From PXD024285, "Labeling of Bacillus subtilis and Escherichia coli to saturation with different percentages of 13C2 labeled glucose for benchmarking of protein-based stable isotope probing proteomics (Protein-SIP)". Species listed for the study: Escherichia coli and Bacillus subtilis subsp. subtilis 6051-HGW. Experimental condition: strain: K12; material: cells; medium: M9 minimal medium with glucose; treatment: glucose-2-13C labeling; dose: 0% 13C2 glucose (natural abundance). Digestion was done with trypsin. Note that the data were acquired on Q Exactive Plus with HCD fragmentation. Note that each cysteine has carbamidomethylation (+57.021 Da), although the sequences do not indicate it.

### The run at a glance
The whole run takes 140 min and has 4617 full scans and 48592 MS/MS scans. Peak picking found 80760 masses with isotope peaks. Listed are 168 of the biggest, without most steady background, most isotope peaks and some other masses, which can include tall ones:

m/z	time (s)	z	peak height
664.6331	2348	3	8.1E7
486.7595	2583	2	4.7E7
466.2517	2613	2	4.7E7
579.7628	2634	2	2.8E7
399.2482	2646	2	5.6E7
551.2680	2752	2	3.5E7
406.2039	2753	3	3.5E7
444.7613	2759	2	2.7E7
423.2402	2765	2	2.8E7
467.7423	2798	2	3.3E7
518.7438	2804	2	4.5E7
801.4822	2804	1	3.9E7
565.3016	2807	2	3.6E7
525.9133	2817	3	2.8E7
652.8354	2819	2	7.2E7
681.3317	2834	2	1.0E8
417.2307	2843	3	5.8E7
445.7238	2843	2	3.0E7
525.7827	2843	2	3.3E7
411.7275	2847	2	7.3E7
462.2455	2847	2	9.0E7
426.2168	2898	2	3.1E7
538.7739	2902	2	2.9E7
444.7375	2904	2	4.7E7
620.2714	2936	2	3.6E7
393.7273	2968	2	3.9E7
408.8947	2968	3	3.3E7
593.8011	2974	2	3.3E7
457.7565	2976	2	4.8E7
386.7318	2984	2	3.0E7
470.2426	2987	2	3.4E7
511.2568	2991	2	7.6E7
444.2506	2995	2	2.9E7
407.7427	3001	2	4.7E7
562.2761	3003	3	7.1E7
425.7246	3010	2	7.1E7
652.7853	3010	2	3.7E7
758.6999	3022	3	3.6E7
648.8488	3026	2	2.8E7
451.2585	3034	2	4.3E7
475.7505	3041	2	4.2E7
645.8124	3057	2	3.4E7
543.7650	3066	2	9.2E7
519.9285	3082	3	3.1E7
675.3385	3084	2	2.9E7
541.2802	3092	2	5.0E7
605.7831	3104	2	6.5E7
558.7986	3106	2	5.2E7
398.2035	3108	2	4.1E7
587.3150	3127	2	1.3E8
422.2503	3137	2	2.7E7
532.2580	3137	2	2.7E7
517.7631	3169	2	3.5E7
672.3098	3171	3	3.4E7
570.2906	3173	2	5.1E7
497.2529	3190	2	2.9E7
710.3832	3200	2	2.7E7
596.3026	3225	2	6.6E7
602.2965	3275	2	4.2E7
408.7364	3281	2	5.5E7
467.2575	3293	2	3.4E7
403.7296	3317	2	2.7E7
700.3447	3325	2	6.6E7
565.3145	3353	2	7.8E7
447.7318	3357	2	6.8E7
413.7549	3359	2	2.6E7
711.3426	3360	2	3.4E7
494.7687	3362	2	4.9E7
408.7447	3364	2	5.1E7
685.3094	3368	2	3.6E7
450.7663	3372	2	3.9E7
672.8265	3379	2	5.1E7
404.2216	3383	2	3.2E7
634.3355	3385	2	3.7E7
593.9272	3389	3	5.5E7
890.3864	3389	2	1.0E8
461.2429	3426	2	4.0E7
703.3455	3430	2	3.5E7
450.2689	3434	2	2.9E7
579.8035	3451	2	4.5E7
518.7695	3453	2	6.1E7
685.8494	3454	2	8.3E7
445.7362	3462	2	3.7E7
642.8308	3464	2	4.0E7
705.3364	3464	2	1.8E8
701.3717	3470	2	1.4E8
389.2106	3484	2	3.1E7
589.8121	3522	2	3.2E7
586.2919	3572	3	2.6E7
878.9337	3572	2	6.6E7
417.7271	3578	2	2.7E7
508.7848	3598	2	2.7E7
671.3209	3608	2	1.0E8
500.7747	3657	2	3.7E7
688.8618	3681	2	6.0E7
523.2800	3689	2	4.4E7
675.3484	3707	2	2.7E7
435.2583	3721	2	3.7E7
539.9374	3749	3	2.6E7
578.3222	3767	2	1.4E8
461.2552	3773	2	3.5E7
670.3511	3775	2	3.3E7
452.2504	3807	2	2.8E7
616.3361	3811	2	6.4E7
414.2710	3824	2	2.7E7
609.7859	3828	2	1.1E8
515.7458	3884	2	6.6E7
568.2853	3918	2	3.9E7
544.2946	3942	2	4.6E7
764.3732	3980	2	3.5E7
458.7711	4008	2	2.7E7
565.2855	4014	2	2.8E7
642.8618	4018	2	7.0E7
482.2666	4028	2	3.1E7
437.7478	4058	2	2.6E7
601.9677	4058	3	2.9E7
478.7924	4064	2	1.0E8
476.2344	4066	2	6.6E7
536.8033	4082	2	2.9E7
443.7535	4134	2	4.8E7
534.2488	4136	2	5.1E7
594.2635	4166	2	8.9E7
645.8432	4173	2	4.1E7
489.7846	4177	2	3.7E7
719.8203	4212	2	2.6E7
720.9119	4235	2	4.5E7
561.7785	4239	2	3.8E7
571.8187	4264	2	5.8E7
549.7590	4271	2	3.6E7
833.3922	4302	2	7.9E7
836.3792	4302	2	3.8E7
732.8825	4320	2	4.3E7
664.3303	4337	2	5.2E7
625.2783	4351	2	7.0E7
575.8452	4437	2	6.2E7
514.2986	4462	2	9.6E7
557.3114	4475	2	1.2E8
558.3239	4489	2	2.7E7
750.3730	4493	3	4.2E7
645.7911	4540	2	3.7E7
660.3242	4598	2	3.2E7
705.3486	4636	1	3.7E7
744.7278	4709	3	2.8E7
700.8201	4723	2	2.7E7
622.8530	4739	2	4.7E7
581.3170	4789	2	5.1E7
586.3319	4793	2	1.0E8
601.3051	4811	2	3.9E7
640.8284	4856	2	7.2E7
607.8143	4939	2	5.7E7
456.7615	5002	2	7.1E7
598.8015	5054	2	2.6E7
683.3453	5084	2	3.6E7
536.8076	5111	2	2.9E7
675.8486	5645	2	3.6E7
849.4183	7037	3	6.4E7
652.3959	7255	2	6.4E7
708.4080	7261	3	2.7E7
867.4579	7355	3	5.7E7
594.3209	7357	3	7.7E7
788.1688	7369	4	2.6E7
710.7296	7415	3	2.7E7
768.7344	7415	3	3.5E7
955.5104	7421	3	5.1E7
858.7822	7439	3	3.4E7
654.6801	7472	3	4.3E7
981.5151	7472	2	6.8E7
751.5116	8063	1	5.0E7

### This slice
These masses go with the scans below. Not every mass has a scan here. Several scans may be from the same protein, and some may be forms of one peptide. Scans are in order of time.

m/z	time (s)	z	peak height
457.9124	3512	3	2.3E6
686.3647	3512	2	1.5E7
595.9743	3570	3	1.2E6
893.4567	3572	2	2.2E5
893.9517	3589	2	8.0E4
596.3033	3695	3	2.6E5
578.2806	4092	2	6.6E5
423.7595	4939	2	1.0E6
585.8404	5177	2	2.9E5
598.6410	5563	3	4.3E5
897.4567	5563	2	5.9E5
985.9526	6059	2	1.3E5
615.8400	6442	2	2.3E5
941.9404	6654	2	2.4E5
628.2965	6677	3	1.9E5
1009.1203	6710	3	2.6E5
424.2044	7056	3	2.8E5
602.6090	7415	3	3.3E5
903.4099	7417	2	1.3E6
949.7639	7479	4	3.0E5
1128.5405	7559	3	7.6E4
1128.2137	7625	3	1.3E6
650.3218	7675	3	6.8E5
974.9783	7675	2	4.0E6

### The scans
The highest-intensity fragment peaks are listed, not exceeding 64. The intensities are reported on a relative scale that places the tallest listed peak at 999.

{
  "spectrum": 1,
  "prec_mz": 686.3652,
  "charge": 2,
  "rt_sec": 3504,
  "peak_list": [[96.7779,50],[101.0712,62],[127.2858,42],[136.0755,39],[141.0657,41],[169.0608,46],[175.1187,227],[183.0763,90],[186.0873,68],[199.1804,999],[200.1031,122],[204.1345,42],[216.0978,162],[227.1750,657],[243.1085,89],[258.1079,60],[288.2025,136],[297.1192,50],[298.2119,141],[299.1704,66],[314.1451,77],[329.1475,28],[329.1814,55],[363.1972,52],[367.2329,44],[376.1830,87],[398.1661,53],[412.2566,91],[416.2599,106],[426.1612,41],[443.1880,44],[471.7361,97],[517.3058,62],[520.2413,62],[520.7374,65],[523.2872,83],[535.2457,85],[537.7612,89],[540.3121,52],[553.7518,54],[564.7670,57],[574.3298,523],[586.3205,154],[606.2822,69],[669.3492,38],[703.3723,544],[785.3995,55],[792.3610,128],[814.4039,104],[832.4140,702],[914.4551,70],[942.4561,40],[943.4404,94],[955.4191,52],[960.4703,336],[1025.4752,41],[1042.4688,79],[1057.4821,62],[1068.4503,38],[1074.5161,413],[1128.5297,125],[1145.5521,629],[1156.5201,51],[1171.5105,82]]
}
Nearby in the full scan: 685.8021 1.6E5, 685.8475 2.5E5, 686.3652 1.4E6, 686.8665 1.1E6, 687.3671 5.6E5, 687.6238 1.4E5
Marked peaks:
ion	m/z
y1	175.12
y2	288.20
y3	416.26
y4	517.31
y5	574.33
y6	703.37
y7	832.41
y8	960.47
y9	1074.52
y9^2+	537.76
y10	1145.55
b2	227.18
b3	298.21
b4	412.26
b5	540.31
b6	669.35
y7-H2O	814.40
y8-H2O	942.46
y8-NH3	943.44
y8-H2O^2+	471.74
y9-NH3	1057.48
y10-NH3	1128.53
y10-NH3^2+	564.77
b5-NH3	523.29
a2	199.18
int. AN	186.09
int. NQ	243.11
int. QE	258.11
int. LAN	299.17
int. ANQ	314.15
int. ANQE	443.19
Imm-Q	101.07
Candidate peptides:
#1 LLANQEEGTQIR: near certain, 99%
Source protein: Fe/S biogenesis protein NfuA (nfuA, P63022)

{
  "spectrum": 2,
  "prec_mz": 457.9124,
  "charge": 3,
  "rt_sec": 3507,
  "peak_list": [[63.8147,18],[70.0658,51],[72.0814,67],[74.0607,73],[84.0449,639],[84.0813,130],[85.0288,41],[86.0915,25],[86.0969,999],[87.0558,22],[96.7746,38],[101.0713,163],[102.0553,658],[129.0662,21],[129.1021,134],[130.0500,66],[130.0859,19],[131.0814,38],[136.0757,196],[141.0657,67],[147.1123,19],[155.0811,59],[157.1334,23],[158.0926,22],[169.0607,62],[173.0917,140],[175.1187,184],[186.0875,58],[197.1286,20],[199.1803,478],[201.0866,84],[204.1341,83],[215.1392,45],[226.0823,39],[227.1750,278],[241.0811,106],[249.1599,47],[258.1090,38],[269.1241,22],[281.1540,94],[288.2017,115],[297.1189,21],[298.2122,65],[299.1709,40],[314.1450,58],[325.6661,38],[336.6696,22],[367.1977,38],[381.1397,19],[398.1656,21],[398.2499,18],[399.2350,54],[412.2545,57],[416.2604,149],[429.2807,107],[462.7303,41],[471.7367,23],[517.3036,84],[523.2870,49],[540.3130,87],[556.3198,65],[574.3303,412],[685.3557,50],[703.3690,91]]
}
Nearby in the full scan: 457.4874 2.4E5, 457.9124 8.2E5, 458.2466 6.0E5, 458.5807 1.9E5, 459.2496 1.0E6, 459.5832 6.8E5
The same neutral mass as scan 1, in a different charge state and at about the same time. Recurring here: scan 1's b4, b5, y1, y2, y3, y4, y5 and y6.
Marked peaks:
ion	m/z
y1	175.12
y2	288.20
y3	416.26
y4	517.30
y5	574.33
y6	703.37
b2	227.18
b3	298.21
b4	412.25
b5	540.31
y1-NH3	158.09
y3-H2O	398.25
y3-NH3	399.24
y5-H2O	556.32
y6-H2O	685.36
y8-H2O^2+	471.74
b5-NH3	523.29
a2	199.18
int. AN	186.09
int. QE	258.11
int. LAN	299.17
int. ANQ	314.15
Imm-T	74.06
Imm-E-H2O	84.04
Imm-L/I	86.10
Imm-N	87.06
Imm-Q	101.07
Imm-E	102.06
Candidate peptides:
#1 LLANQEEGTQIR: near certain, 99%
Source protein: Fe/S biogenesis protein NfuA (nfuA, P63022)

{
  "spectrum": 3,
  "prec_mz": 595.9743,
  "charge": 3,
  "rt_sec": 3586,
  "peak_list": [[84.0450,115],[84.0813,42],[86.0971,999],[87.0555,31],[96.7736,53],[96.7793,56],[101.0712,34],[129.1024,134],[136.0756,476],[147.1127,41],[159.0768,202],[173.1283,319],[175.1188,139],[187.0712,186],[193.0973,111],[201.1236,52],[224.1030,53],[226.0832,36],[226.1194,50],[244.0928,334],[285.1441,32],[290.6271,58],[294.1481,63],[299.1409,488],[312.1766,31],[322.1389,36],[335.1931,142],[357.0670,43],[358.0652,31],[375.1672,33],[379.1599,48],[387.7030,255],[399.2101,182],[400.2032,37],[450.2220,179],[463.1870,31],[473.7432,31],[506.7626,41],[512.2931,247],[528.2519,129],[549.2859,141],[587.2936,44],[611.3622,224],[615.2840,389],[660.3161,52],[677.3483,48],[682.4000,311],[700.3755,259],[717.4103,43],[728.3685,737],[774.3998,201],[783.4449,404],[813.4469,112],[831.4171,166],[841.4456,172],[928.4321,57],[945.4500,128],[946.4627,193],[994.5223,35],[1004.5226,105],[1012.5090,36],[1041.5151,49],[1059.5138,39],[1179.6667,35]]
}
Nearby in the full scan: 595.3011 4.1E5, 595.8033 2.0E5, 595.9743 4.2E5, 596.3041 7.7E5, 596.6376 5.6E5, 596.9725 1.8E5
Marked peaks:
ion	m/z
y1	147.11
y3	335.19
y4	450.22
y5	549.29
y6	677.35
y7	774.40
y7^2+	387.70
y8	831.42
y9	945.45
b4	528.25
b5	615.28
b6	728.37
b7	841.45
b9	1012.51
b9^2+	506.76
y1-H2O	129.10
y6-NH3	660.32
y9-NH3	928.43
y10-NH3	1041.52
b5-H2O^2+	299.14
b9-H2O	994.52
a5	587.29
a6	700.38
int. SL-CO	173.13
int. SL	201.12
int. PQ	226.12
Imm-E-H2O	84.05
Imm-K-NH3	84.08
Imm-L/I	86.10
Imm-N	87.06
Imm-Q	101.07
Candidate peptides:
#1 RENQSLLNGPQVDTSK: near certain, 99%
Source protein: Protein phosphatase CheZ (cheZ, Q8XCG0)
Looks chimeric with: DAGYTAVISHR (2+, m/z 595.30): y1 175.12, b2 187.07, b3 244.09, y2 312.18, y3 399.21, y4 512.29, y5 611.36, y6 682.40, y7 783.44

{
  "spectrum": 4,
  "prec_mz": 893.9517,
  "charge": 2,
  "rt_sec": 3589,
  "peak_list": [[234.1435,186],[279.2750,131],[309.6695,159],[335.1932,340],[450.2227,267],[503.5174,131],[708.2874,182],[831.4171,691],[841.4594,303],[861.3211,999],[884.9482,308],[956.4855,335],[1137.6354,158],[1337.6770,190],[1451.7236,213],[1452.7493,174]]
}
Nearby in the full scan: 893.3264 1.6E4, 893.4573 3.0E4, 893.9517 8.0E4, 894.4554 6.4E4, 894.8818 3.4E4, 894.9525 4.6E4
Relative to scan 3, this peptide measures about 0.99 Da heavier. The peaks in common include scan 3's b7, y3, y4 and y8.
Marked peaks:
ion	m/z
y2	234.14
y3	335.19
y4	450.22
y8	831.42
b7	841.46
b8	956.49
b12	1337.68
precursor-H2O^2+	884.95
Candidate peptides:
#1 RENQSLLN(deam)GPQVDTSK: likely, 75%
Source protein: Protein phosphatase CheZ (cheZ, Q8XCG0), if the peptide is right

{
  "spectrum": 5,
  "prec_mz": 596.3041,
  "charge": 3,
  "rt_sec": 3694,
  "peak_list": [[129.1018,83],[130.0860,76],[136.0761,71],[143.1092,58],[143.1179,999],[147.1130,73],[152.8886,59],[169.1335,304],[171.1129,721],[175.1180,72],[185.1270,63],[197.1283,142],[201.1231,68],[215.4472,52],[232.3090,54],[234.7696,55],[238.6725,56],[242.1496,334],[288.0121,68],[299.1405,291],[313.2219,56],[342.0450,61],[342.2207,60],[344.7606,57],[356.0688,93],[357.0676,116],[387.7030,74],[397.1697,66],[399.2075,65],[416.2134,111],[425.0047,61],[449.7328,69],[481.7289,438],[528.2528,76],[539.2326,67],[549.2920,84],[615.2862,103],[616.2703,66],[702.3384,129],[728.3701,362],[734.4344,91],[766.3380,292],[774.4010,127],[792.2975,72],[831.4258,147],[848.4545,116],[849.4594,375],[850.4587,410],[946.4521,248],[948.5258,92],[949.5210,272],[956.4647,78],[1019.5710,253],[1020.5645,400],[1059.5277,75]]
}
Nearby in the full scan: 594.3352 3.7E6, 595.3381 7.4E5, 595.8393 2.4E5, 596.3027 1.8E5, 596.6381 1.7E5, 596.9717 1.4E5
Relative to scan 3, this peptide measures about 0.99 Da heavier. Shared peaks include scan 3's b4, b5, b6, y1, y5, y7, y7^2+ and y8. Shifted by that mass: scan 3's y9 to 946.45.
Marked peaks:
ion	m/z
y1	147.11
y5	549.29
y7	774.40
y7^2+	387.70
y8	831.43
y8^2+	416.21
y9	946.45
y10	1059.53
b4	528.25
b5	615.29
b6	728.37
y1-H2O	129.10
y1-NH3	130.09
b5-H2O^2+	299.14
Candidate peptides:
#1 RENQSLLN(deam)GPQVDTSK: near certain, 99%
Source protein: Protein phosphatase CheZ (cheZ, Q8XCG0)

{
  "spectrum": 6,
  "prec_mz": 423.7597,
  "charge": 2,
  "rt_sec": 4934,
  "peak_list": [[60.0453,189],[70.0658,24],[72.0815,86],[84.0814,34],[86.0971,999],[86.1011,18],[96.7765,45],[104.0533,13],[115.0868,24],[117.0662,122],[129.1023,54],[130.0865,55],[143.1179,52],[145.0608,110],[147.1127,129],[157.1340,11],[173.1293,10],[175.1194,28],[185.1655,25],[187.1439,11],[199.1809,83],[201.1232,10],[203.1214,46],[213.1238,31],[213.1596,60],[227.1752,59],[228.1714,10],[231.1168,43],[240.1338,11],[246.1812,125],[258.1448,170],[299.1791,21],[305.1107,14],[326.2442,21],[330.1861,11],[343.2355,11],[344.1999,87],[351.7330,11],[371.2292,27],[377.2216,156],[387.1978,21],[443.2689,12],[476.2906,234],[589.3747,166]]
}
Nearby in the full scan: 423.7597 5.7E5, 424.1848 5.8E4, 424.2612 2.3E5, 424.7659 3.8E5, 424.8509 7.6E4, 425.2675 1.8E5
Marked peaks:
ion	m/z
y1	147.11
y2	246.18
y3	377.22
y4	476.29
y5	589.37
y6^2+	351.73
b2	145.06
b3	258.14
b4	371.23
y1-H2O	129.10
y1-NH3	130.09
y2-H2O	228.17
b3-H2O	240.13
a1	60.05
a2	117.07
a4	343.24
int. LV-CO	185.17
int. LL-CO	199.18
int. VM-CO	203.12
int. LV	213.16
int. LL	227.18
int. VM	231.12
int. LLV	326.24
int. VMV	330.19
int. LVM	344.20
int. LVMV	443.27
Imm-V	72.08
Imm-K-NH3	84.08
Imm-L/I	86.10
Imm-M	104.05
Candidate peptides:
#1 SGLLVMVK: near certain, 99%
Source protein: Glutamine-binding periplasmic protein (glnH, P0AEQ5)

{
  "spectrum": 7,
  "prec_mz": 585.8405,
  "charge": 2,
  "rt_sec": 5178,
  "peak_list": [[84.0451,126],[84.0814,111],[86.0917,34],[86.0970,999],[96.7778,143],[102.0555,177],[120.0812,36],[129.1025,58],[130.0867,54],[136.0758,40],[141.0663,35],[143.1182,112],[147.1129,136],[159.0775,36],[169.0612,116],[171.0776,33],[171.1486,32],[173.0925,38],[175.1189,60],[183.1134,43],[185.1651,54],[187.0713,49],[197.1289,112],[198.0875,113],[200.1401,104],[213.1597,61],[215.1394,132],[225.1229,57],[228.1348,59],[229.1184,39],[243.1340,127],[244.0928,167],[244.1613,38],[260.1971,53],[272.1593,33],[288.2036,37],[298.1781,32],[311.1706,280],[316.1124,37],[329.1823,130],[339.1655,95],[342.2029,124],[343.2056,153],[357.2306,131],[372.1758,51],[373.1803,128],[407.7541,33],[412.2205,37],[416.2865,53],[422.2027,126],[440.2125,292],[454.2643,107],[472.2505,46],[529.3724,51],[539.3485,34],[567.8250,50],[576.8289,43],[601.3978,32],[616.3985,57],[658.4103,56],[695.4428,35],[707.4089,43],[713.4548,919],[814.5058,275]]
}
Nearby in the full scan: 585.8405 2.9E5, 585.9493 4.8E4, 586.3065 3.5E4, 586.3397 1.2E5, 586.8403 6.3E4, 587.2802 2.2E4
Marked peaks:
ion	m/z
y1	147.11
y2	260.20
y4	416.29
y5	529.37
y6	616.40
y7	713.45
y7^2+	357.23
y8	814.51
y8^2+	407.75
b2	187.07
b3	244.09
y1-H2O	129.10
y1-NH3	130.09
y7-H2O	695.44
b2-H2O	169.06
b4-H2O	339.17
b5-H2O	440.21
a1	102.06
a2	159.08
precursor-H2O^2+	576.83
int. VL-CO	185.17
int. LT-H2O	197.13
int. VL	213.16
int. LT	215.14
int. GGL	228.13
int. GLT	272.16
int. PSL	298.18
int. GGLT	329.18
int. PSLGV	454.26
Imm-E-H2O	84.05
Imm-K-NH3	84.08
Imm-L/I	86.10
Candidate peptides:
#1 EGGLTPSLGVLK: near certain, 99%
Source protein: PF03932 family protein CutC (cutC, P67826)

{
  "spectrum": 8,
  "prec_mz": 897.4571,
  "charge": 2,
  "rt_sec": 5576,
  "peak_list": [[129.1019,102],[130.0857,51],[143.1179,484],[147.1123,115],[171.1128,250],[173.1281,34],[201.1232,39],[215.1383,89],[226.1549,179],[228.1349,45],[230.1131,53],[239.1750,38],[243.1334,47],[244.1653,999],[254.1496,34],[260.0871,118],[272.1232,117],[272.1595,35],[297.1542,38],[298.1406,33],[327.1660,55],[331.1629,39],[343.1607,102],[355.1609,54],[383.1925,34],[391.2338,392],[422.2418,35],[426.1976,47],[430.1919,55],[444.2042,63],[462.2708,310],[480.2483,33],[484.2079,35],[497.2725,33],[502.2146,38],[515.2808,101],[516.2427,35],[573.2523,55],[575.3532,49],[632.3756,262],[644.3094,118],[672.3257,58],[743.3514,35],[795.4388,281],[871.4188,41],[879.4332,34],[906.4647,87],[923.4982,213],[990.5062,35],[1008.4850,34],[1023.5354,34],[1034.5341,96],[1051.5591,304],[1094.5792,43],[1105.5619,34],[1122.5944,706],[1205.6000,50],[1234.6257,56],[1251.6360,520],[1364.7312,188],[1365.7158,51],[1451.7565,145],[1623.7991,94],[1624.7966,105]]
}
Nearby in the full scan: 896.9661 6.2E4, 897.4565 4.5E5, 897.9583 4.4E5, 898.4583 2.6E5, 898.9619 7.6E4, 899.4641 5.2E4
Marked peaks:
ion	m/z
y1	147.11
y2	244.17
y3	391.23
y4	462.27
y5	575.35
y6	632.38
y7	795.44
y8	923.50
y9	1051.56
y10	1122.59
y11	1251.64
y12	1364.73
y13	1451.76
y15	1623.80
b2	171.11
b3	228.13
b4	343.16
b5	430.19
b7	672.33
b8	743.35
b9	871.42
y1-H2O	129.10
y1-NH3	130.09
y2-H2O	226.15
y8-NH3	906.46
y9-NH3	1034.53
y10-NH3	1105.56
a2	143.12
int. SL-CO	173.13
int. SL	201.12
int. LE-CO	215.14
int. LE	243.13
int. GDS	260.09
int. VGD	272.12
y15 M+1	1624.80
Candidate peptides:
#1 AVGDSLEAQQYGIAFPK: near certain, 99%
Source protein: Glutamine-binding periplasmic protein (glnH, P0AEQ5)

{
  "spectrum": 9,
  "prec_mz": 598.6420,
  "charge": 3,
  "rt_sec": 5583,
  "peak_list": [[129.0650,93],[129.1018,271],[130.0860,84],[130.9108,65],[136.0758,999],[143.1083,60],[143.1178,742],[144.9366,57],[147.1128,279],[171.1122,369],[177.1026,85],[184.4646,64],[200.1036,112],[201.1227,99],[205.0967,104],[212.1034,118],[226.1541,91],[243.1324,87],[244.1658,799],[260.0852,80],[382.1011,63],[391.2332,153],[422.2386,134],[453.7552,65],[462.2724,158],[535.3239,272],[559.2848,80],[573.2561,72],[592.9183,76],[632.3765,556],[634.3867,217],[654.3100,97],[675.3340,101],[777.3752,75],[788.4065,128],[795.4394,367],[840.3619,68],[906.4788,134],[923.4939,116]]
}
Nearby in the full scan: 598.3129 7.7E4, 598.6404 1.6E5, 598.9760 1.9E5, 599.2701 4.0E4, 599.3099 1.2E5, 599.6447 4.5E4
The same neutral mass as scan 8, in a different charge state and at about the same time. Shared peaks include that scan's b2, y1, y2, y3, y4, y6, y7 and y8.
Marked peaks:
ion	m/z
y1	147.11
y2	244.17
y3	391.23
y4	462.27
y6	632.38
y7	795.44
y8	923.49
b2	171.11
y1-H2O	129.10
y1-NH3	130.09
y2-H2O	226.15
y8-NH3	906.48
b7-H2O	654.31
a2	143.12
int. AQ	200.10
int. SL	201.12
int. LE	243.13
int. GDS	260.09
Imm-Y	136.08
Candidate peptides:
#1 AVGDSLEAQQYGIAFPK: near certain, 99%
Source protein: Glutamine-binding periplasmic protein (glnH, P0AEQ5)

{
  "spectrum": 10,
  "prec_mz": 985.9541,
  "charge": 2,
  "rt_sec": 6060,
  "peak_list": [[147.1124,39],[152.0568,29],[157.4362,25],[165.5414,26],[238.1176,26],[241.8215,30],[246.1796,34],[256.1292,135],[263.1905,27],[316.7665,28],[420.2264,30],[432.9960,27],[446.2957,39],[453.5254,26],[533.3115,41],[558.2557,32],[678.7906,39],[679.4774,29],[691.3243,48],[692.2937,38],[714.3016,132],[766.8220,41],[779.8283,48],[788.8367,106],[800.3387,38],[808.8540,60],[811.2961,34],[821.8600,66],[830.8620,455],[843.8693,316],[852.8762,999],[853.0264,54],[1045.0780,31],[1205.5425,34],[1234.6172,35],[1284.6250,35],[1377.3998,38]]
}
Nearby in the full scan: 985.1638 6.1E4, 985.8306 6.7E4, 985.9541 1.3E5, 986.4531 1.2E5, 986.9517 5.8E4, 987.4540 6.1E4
Marked peaks: no assignments
Candidate peptides: unassigned

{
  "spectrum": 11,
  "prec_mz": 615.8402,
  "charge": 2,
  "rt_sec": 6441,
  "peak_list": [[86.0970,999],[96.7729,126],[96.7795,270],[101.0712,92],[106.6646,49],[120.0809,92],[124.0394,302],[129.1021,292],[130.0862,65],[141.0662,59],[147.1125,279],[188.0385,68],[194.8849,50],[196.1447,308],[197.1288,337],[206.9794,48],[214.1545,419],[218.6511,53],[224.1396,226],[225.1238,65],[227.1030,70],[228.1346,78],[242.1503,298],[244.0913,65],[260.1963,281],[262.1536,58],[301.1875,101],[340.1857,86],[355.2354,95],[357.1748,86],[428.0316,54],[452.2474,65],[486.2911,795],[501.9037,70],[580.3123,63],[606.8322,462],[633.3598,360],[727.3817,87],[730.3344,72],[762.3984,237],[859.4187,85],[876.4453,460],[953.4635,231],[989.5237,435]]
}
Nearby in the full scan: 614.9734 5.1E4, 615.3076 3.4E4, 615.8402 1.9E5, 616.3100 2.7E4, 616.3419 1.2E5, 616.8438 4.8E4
Marked peaks:
ion	m/z
y1	147.11
y2	260.20
y4	486.29
y5	633.36
y6	762.40
y7	876.45
y8	989.52
b2	242.15
b3	355.24
y1-H2O	129.10
y1-NH3	130.09
y7-NH3	859.42
b2-H2O	224.14
b2-NH3	225.12
b4-NH3	452.25
b5-H2O	580.31
b6-H2O	727.38
b8-H2O	953.46
a1	101.07
a2	214.15
precursor-H2O^2+	606.83
int. PE	227.10
int. LN	228.13
int. NE	244.09
int. PEL	340.19
int. LNE	357.17
Imm-L/I	86.10
Imm-F	120.08
Candidate peptides:
#1 QLLNEFPELK: near certain, 99%
Source protein: Fe/S biogenesis protein NfuA (nfuA, P63022)

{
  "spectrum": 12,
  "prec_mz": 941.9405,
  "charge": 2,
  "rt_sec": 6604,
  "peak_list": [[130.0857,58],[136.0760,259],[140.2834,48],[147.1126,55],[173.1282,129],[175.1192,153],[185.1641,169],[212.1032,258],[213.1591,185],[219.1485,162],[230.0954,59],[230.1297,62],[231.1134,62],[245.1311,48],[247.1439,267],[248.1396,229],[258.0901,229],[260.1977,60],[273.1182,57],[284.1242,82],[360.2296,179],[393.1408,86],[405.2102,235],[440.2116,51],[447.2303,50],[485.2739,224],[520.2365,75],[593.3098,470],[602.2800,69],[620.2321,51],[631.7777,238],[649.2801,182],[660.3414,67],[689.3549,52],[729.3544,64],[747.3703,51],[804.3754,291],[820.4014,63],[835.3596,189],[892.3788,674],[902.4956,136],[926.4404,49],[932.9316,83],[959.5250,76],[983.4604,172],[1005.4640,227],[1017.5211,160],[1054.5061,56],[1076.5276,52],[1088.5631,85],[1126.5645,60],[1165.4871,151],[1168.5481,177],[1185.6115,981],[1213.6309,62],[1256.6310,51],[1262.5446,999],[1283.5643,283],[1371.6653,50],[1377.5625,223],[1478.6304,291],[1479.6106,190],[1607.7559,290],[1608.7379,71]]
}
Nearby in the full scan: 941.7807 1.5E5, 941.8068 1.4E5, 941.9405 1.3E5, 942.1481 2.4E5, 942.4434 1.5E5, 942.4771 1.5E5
Marked peaks:
ion	m/z
y1	175.12
y4	447.23
y6	689.35
y7	820.40
y8	983.46
y9	1054.51
y10	1168.55
y11	1283.56
y14	1607.76
y14^2+	804.38
a2	248.14
precursor-H2O^2+	932.93
Imm-Y	136.08
Candidate peptides:
#1 QFPNIDNAYMELGTNR: near certain, 99%
Source protein: Glutamine-binding periplasmic protein (glnH, P0AEQ5)
Looks chimeric with: IVGSQPLTYGQSITDPCLGWEDTER (3+, m/z 941.44): b2 213.16, y3 405.21, b5 485.27, y4 520.24, y5 649.28, y6 835.36, y7 892.38, b9 959.53, y8 1005.46, y9 1165.49, y10 1262.54, y12 1478.63

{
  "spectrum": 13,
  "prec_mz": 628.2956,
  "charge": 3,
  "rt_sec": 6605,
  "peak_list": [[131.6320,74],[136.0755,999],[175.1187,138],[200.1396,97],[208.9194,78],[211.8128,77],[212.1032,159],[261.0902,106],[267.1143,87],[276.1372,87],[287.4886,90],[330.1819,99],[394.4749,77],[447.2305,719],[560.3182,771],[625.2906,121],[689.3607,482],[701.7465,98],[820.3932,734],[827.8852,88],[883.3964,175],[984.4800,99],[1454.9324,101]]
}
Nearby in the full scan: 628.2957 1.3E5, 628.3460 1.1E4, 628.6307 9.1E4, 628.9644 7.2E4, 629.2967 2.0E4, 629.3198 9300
Same neutral mass as scan 12, at another charge and at about the same time. Shared peaks include that scan's y1, y4, y6 and y7.
Marked peaks:
ion	m/z
y1	175.12
y4	447.23
y5	560.32
y6	689.36
y7	820.39
b2	276.14
b8-NH3	883.40
int. PN	212.10
int. ME	261.09
int. PNIDNA	625.29
Imm-Y	136.08
Candidate peptides:
#1 QFPNIDNAYMELGTNR: very likely, 90%
Source protein: Glutamine-binding periplasmic protein (glnH, P0AEQ5)

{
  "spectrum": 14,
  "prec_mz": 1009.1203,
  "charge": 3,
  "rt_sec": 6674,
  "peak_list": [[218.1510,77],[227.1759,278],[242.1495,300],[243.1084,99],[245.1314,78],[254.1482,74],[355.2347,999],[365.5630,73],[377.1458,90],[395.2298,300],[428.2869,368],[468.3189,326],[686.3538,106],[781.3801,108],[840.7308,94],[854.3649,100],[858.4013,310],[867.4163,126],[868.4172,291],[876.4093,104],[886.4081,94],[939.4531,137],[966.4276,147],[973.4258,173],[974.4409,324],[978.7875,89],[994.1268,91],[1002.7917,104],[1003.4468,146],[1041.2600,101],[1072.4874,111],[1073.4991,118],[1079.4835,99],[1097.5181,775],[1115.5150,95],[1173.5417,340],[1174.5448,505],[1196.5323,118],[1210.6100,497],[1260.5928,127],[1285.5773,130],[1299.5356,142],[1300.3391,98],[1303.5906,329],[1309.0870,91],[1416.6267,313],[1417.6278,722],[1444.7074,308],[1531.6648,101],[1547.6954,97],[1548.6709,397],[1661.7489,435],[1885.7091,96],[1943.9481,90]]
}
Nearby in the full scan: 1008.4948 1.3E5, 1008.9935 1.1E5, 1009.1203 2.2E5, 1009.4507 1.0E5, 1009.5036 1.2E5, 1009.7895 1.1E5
Marked peaks: no assignments
Candidate peptides: unassigned
Several fragments fit a peptide of similar m/z: LIQLMNETVDGDYQTFK (2+, m/z 1007.99): b2 227.18, b3 355.23, y3 395.23, b4 468.32, y5 686.35, y7 858.40, y8 973.43, y9 1072.49, y10 1173.54, y12 1416.63

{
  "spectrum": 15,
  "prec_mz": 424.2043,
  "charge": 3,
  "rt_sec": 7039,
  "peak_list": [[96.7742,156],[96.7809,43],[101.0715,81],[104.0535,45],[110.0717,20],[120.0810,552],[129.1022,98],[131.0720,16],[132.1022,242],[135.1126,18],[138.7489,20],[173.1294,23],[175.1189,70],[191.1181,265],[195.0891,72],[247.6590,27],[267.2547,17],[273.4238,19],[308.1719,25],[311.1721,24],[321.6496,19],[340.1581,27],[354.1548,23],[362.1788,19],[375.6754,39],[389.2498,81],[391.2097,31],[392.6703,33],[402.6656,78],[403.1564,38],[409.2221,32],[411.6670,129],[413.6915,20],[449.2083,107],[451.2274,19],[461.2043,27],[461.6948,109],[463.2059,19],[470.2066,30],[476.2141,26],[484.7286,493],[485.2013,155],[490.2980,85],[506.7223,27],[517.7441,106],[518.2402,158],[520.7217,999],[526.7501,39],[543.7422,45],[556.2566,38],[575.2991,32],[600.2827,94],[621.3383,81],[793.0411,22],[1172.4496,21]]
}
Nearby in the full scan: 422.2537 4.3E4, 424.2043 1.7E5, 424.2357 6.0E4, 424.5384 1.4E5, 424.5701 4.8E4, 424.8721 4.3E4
Marked peaks: no assignments
Candidate peptides: unassigned

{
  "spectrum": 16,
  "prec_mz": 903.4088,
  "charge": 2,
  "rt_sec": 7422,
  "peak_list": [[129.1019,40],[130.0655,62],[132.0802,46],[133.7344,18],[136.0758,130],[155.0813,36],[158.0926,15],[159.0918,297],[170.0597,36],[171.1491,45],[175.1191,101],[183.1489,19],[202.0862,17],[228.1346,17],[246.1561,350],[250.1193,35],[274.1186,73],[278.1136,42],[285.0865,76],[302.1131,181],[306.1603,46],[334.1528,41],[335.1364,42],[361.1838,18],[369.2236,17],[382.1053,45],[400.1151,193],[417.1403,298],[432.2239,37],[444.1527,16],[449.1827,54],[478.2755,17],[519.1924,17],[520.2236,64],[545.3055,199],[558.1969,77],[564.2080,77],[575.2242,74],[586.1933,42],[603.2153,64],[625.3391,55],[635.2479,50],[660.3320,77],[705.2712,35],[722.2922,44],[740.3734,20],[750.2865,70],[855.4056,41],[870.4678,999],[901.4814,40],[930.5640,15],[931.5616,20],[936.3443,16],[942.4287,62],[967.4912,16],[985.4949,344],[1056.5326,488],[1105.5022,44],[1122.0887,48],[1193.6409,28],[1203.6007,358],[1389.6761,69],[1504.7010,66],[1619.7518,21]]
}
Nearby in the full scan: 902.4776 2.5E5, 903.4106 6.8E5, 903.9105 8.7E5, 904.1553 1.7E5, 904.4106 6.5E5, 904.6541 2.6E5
Marked peaks:
ion	m/z
y1	175.12
y2	246.16
y3	361.18
y4	432.22
y5	545.31
y6	660.33
y8	870.47
y9	985.49
y10	1056.53
y11	1203.60
y12	1389.68
y13	1504.70
y14	1619.75
b2	302.11
b3	417.14
b4	603.22
b5	750.29
b7	936.34
y1-NH3	158.09
y9-H2O	967.49
a2	274.12
a4	575.22
a5	722.29
int. WF-CO	306.16
int. WF	334.15
int. DWF	449.18
int. DDWF	564.21
Imm-W	159.09
Candidate peptides:
#1 WDDWFADPIDLADAR: near certain, 99%
Source protein: Protein phosphatase CheZ (cheZ, Q8XCG0)

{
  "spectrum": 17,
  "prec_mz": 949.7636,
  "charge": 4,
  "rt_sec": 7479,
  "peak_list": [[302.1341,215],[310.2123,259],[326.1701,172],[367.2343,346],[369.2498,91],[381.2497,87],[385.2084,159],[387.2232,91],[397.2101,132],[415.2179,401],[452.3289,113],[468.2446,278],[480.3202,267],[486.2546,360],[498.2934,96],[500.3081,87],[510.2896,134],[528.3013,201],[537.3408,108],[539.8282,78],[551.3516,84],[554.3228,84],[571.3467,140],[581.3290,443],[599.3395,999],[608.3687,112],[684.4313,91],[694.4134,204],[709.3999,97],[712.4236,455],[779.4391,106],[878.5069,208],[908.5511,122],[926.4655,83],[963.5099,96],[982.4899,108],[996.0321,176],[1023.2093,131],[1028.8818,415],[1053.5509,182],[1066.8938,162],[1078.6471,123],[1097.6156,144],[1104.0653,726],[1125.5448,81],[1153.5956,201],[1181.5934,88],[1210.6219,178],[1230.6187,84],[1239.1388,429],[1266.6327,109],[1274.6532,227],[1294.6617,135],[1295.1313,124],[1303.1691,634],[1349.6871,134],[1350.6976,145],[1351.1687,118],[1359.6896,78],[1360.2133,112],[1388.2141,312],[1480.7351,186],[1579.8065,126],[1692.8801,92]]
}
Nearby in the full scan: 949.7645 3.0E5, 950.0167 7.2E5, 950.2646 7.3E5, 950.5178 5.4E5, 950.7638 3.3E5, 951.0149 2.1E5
Marked peaks:
ion	m/z
y7	709.40
y11	1097.62
y13	1349.69
y14	1480.74
y15	1579.81
y16	1692.88
y19^2+	996.03
y20^2+	1053.55
y21^2+	1104.07
y22^2+	1153.60
y23^2+	1210.62
y24^2+	1239.14
y25^2+	1274.65
y26^2+	1303.17
y27^2+	1359.69
y28^2+	1388.21
y29^3+	963.51
y31^3+	1028.88
b4	415.22
b5	528.30
b6	599.34
b7	712.42
b9	908.55
b11	1078.65
y24-NH3^2+	1230.62
y26-NH3^2+	1294.66
y27-H2O^2+	1350.70
b3-H2O	326.17
b4-H2O	397.21
b5-H2O	510.29
b6-H2O	581.33
b7-H2O	694.41
a4	387.22
a5	500.31
a6	571.35
a7	684.43
int. TEA	302.13
int. IPV	310.21
int. PVIG	367.23
int. ALAI	369.25
int. AIPV	381.25
int. EALA	385.21
int. PVIGI	480.32
int. PVIGIG	537.34
Candidate peptides:
#1 ITEALAIPVIGIGAGNVTDGQILVMHDAFGITGGHIPK: near certain, 99%
Source protein: 3-methyl-2-oxobutanoate hydroxymethyltransferase (panB, P31057)

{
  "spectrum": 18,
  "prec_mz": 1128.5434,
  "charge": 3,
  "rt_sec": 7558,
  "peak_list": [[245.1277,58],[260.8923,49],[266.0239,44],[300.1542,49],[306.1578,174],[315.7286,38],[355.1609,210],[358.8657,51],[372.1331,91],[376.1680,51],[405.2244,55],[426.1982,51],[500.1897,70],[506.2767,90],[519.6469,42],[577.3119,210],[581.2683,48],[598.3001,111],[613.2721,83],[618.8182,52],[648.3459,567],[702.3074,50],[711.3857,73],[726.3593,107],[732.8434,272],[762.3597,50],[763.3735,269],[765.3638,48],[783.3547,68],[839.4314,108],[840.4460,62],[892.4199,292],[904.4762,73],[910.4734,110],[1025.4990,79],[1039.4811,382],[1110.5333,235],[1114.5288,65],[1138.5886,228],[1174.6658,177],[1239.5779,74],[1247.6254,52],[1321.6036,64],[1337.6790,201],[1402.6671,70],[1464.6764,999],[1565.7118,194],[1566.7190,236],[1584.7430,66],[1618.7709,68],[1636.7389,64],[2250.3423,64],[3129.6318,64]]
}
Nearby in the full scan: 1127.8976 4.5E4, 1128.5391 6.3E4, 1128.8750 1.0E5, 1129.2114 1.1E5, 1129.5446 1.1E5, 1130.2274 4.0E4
Marked peaks:
ion	m/z
y2	306.16
y3	405.22
y4	506.28
y5	577.31
y6	648.35
y7	763.37
y8	892.42
y9	1039.48
y10	1110.53
y13	1464.68
y13^2+	732.84
y14	1565.71
y14^2+	783.35
y15	1636.74
b5	500.19
b6	613.27
b7	726.36
b8	839.43
b9	910.47
b10	1025.50
b11	1138.59
y4-NH3^2+	245.13
y15-H2O	1618.77
y20-H2O^2+	1114.53
int. LAD	300.15
int. PEQ	355.16
int. PNC	372.13
int. PFM	376.17
int. PEQA	426.20
int. PNCLL	598.30
int. PEQAFE	702.31
int. PNCLLL	711.39
y14 M+1	1566.72
Candidate peptides:
#1 GAPNCLLLADLPFMAYATPEQAFEN(deam)AATVMR: near certain, 99%
Source protein: 3-methyl-2-oxobutanoate hydroxymethyltransferase (panB, P31057)

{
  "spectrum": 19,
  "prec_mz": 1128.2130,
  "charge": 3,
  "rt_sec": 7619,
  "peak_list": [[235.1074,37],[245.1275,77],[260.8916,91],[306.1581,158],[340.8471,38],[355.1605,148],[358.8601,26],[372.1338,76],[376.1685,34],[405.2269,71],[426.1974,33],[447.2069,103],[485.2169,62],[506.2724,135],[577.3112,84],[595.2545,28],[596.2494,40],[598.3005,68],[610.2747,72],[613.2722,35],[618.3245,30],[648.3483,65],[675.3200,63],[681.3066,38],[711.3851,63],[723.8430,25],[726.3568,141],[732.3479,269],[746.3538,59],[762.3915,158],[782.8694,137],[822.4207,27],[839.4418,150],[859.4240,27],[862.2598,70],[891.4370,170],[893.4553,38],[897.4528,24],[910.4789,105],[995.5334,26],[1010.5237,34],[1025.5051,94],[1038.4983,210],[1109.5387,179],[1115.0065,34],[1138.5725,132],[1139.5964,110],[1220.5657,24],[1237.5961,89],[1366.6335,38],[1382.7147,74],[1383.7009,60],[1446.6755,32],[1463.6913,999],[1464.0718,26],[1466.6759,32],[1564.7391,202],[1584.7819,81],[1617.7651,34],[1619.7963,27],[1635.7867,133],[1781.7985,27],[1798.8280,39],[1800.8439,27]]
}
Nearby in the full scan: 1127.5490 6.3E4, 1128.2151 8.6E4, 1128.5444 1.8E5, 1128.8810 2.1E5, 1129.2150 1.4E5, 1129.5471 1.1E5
Compared with scan 18, this peptide measures about 0.99 Da lighter. The peaks in common include scan 18's b8, b9, b10, y2, y3, y4, y5 and y6. Shifted by that mass: scan 18's y7 to 762.39, y8 to 891.44, y9 to 1038.50, y10 to 1109.54, y13 to 1463.69.
Marked peaks:
ion	m/z
y2	306.16
y3	405.23
y4	506.27
y5	577.31
y6	648.35
y7	762.39
y8	891.44
y9	1038.50
y10	1109.54
y11	1237.60
y12	1366.63
y13	1463.69
y13^2+	732.35
y14	1564.74
y14^2+	782.87
y15	1635.79
y16	1798.83
b6	613.27
b7	726.36
b8	839.44
b9	910.48
b10	1025.51
b13	1382.71
b15	1584.78
y4-NH3^2+	245.13
y11-NH3	1220.57
y13-NH3	1446.68
y13-NH3^2+	723.84
y15-H2O	1617.77
y16-NH3	1781.80
b6-NH3	596.25
b8-NH3	822.42
b9-NH3	893.46
int. AY	235.11
int. PEQ	355.16
int. PNC	372.13
int. PFM	376.17
int. PEQA	426.20
int. PFMA	447.21
int. PNCL	485.22
int. PNCLL	598.30
int. PFMAYA	681.31
int. PNCLLL	711.39
Candidate peptides:
#1 GAPNCLLLADLPFMAYATPEQAFENAATVMR: near certain, 99%
Source protein: 3-methyl-2-oxobutanoate hydroxymethyltransferase (panB, P31057)

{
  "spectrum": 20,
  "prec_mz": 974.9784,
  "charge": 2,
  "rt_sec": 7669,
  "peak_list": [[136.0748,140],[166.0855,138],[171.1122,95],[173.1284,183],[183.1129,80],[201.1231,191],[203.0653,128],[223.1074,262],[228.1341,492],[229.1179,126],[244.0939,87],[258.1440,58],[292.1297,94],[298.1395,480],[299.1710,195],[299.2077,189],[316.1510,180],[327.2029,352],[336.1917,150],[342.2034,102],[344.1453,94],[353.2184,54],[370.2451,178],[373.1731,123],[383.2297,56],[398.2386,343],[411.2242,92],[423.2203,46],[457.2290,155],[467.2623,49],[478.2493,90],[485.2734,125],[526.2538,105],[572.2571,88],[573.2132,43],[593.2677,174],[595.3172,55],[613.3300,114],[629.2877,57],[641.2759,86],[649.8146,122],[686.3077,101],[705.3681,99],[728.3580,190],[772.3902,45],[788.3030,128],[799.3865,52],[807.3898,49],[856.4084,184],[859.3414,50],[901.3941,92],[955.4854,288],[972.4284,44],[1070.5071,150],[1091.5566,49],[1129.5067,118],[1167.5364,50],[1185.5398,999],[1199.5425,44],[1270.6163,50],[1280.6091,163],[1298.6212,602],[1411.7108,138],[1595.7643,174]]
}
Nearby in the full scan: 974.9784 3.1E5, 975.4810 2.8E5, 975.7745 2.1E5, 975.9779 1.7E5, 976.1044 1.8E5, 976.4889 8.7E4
Marked peaks:
ion	m/z
y1	166.09
y2	223.11
y3	336.19
y4	423.22
b3	228.13
b4	327.20
b5	398.24
b6	485.27
b7	613.33
b8	728.36
b9	856.41
b10	955.49
b11	1070.51
b12	1185.54
b13	1298.62
b14	1411.71
b6-H2O	467.26
b7-H2O	595.32
b12-H2O	1167.54
b13-H2O	1280.61
b16-H2O	1595.76
a4	299.21
a5	370.25
int. VA	171.11
int. SL-CO	173.13
int. SL-H2O	183.11
int. SL	201.12
int. DS	203.07
int. DL	229.12
int. QD	244.09
int. VAS	258.14
int. LDS-H2O	298.14
int. LDS	316.15
int. DLL	342.20
int. DDL	344.15
int. DSLG	373.17
int. DDLL	457.23
Candidate peptides:
#1 AGVVASQDQVDDLLDSLGF: near certain, 99%
Source protein: Protein phosphatase CheZ (cheZ, Q8XCG0)

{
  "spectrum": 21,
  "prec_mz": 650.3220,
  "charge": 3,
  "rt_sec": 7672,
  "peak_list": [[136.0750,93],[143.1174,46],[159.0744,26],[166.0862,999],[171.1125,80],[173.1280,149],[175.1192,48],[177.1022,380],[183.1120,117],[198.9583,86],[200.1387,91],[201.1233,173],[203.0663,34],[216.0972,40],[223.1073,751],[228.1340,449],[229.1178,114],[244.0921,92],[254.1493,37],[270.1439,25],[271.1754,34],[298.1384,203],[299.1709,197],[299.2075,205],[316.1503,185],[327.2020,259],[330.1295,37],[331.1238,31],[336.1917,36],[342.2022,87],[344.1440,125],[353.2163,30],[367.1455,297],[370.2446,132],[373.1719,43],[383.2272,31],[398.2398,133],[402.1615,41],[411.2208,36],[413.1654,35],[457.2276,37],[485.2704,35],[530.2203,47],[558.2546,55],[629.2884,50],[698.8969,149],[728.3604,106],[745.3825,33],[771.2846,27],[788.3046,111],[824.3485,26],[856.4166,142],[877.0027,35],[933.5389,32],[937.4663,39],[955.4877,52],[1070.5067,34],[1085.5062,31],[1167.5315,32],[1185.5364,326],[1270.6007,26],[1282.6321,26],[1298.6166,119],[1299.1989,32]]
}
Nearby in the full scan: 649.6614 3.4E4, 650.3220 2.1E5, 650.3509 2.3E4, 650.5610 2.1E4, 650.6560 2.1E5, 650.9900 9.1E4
Same neutral mass as scan 20, at another charge and at about the same time. Recurring here: that scan's b9, b10, b11, b12, b13, y1, y2 and y3.
Marked peaks:
ion	m/z
y1	166.09
y2	223.11
y3	336.19
b3	228.13
b4	327.20
b5	398.24
b6	485.27
b8	728.36
b9	856.42
b10	955.49
b11	1070.51
b12	1185.54
b13	1298.62
b10-H2O	937.47
b12-H2O	1167.53
a3	200.14
a4	299.21
a5	370.24
int. VA-CO	143.12
int. AS	159.07
int. VA	171.11
int. SL-CO	173.13
int. SL-H2O	183.11
int. SL	201.12
int. DS	203.07
int. SQ	216.10
int. DL	229.12
int. QD	244.09
int. LDS-H2O	298.14
int. LDS	316.15
int. VDD	330.13
int. SQD	331.12
int. DLL	342.20
int. DDL	344.14
int. DSLG	373.17
int. ASQD	402.16
int. DDLL	457.23
Candidate peptides:
#1 AGVVASQDQVDDLLDSLGF: near certain, 99%
Source protein: Protein phosphatase CheZ (cheZ, Q8XCG0)

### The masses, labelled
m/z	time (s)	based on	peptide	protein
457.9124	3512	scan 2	LLANQEEGTQIR	nfuA
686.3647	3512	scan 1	LLANQEEGTQIR	nfuA
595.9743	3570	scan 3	RENQSLLNGPQVDTSK	cheZ
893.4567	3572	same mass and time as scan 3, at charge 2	RENQSLLNGPQVDTSK	cheZ
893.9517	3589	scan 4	RENQSLLN(deam)GPQVDTSK (uncertain)	cheZ, if the peptide is right
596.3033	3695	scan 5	RENQSLLN(deam)GPQVDTSK	cheZ
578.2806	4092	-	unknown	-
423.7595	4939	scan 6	SGLLVMVK	glnH
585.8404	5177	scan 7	EGGLTPSLGVLK	cutC
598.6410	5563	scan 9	AVGDSLEAQQYGIAFPK	glnH
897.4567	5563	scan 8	AVGDSLEAQQYGIAFPK	glnH
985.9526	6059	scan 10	unknown	-
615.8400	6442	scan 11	QLLNEFPELK	nfuA
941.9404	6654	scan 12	QFPNIDNAYMELGTNR	glnH
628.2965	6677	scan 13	QFPNIDNAYMELGTNR	glnH
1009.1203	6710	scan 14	unknown	-
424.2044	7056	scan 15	unknown	-
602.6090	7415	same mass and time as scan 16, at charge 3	WDDWFADPIDLADAR	cheZ
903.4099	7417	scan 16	WDDWFADPIDLADAR	cheZ
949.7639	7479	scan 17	ITEALAIPVIGIGAGNVTDGQILVMHDAFGITGGHIPK	panB
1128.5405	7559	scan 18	GAPNCLLLADLPFMAYATPEQAFEN(deam)AATVMR	panB
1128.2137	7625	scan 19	GAPNCLLLADLPFMAYATPEQAFENAATVMR	panB
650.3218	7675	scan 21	AGVVASQDQVDDLLDSLGF	cheZ
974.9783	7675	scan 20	AGVVASQDQVDDLLDSLGF	cheZ

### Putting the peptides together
- Scans 1, 2 and 11: 2 peptides of Fe/S biogenesis protein NfuA (nfuA, P63022). These scans cover residues 15-26 and 166-175 of its 191 residues.
- Scans 3, 5, 16, 20 and 21: 3 peptides of Protein phosphatase CheZ (cheZ, Q8XCG0). These scans cover residues 94-108 and 180-214 of its 214 residues. Scan 4 may belong here too.
- Scans 6, 8, 9, 12 and 13: 3 peptides of Glutamine-binding periplasmic protein (glnH, P0AEQ5). These scans cover residues 110-117, 157-172 and 197-213 of its 248 residues.
- Scans 17, 18 and 19: 2 peptides of 3-methyl-2-oxobutanoate hydroxymethyltransferase (panB, P31057). These scans cover residues 75-105 and 191-228 of its 264 residues.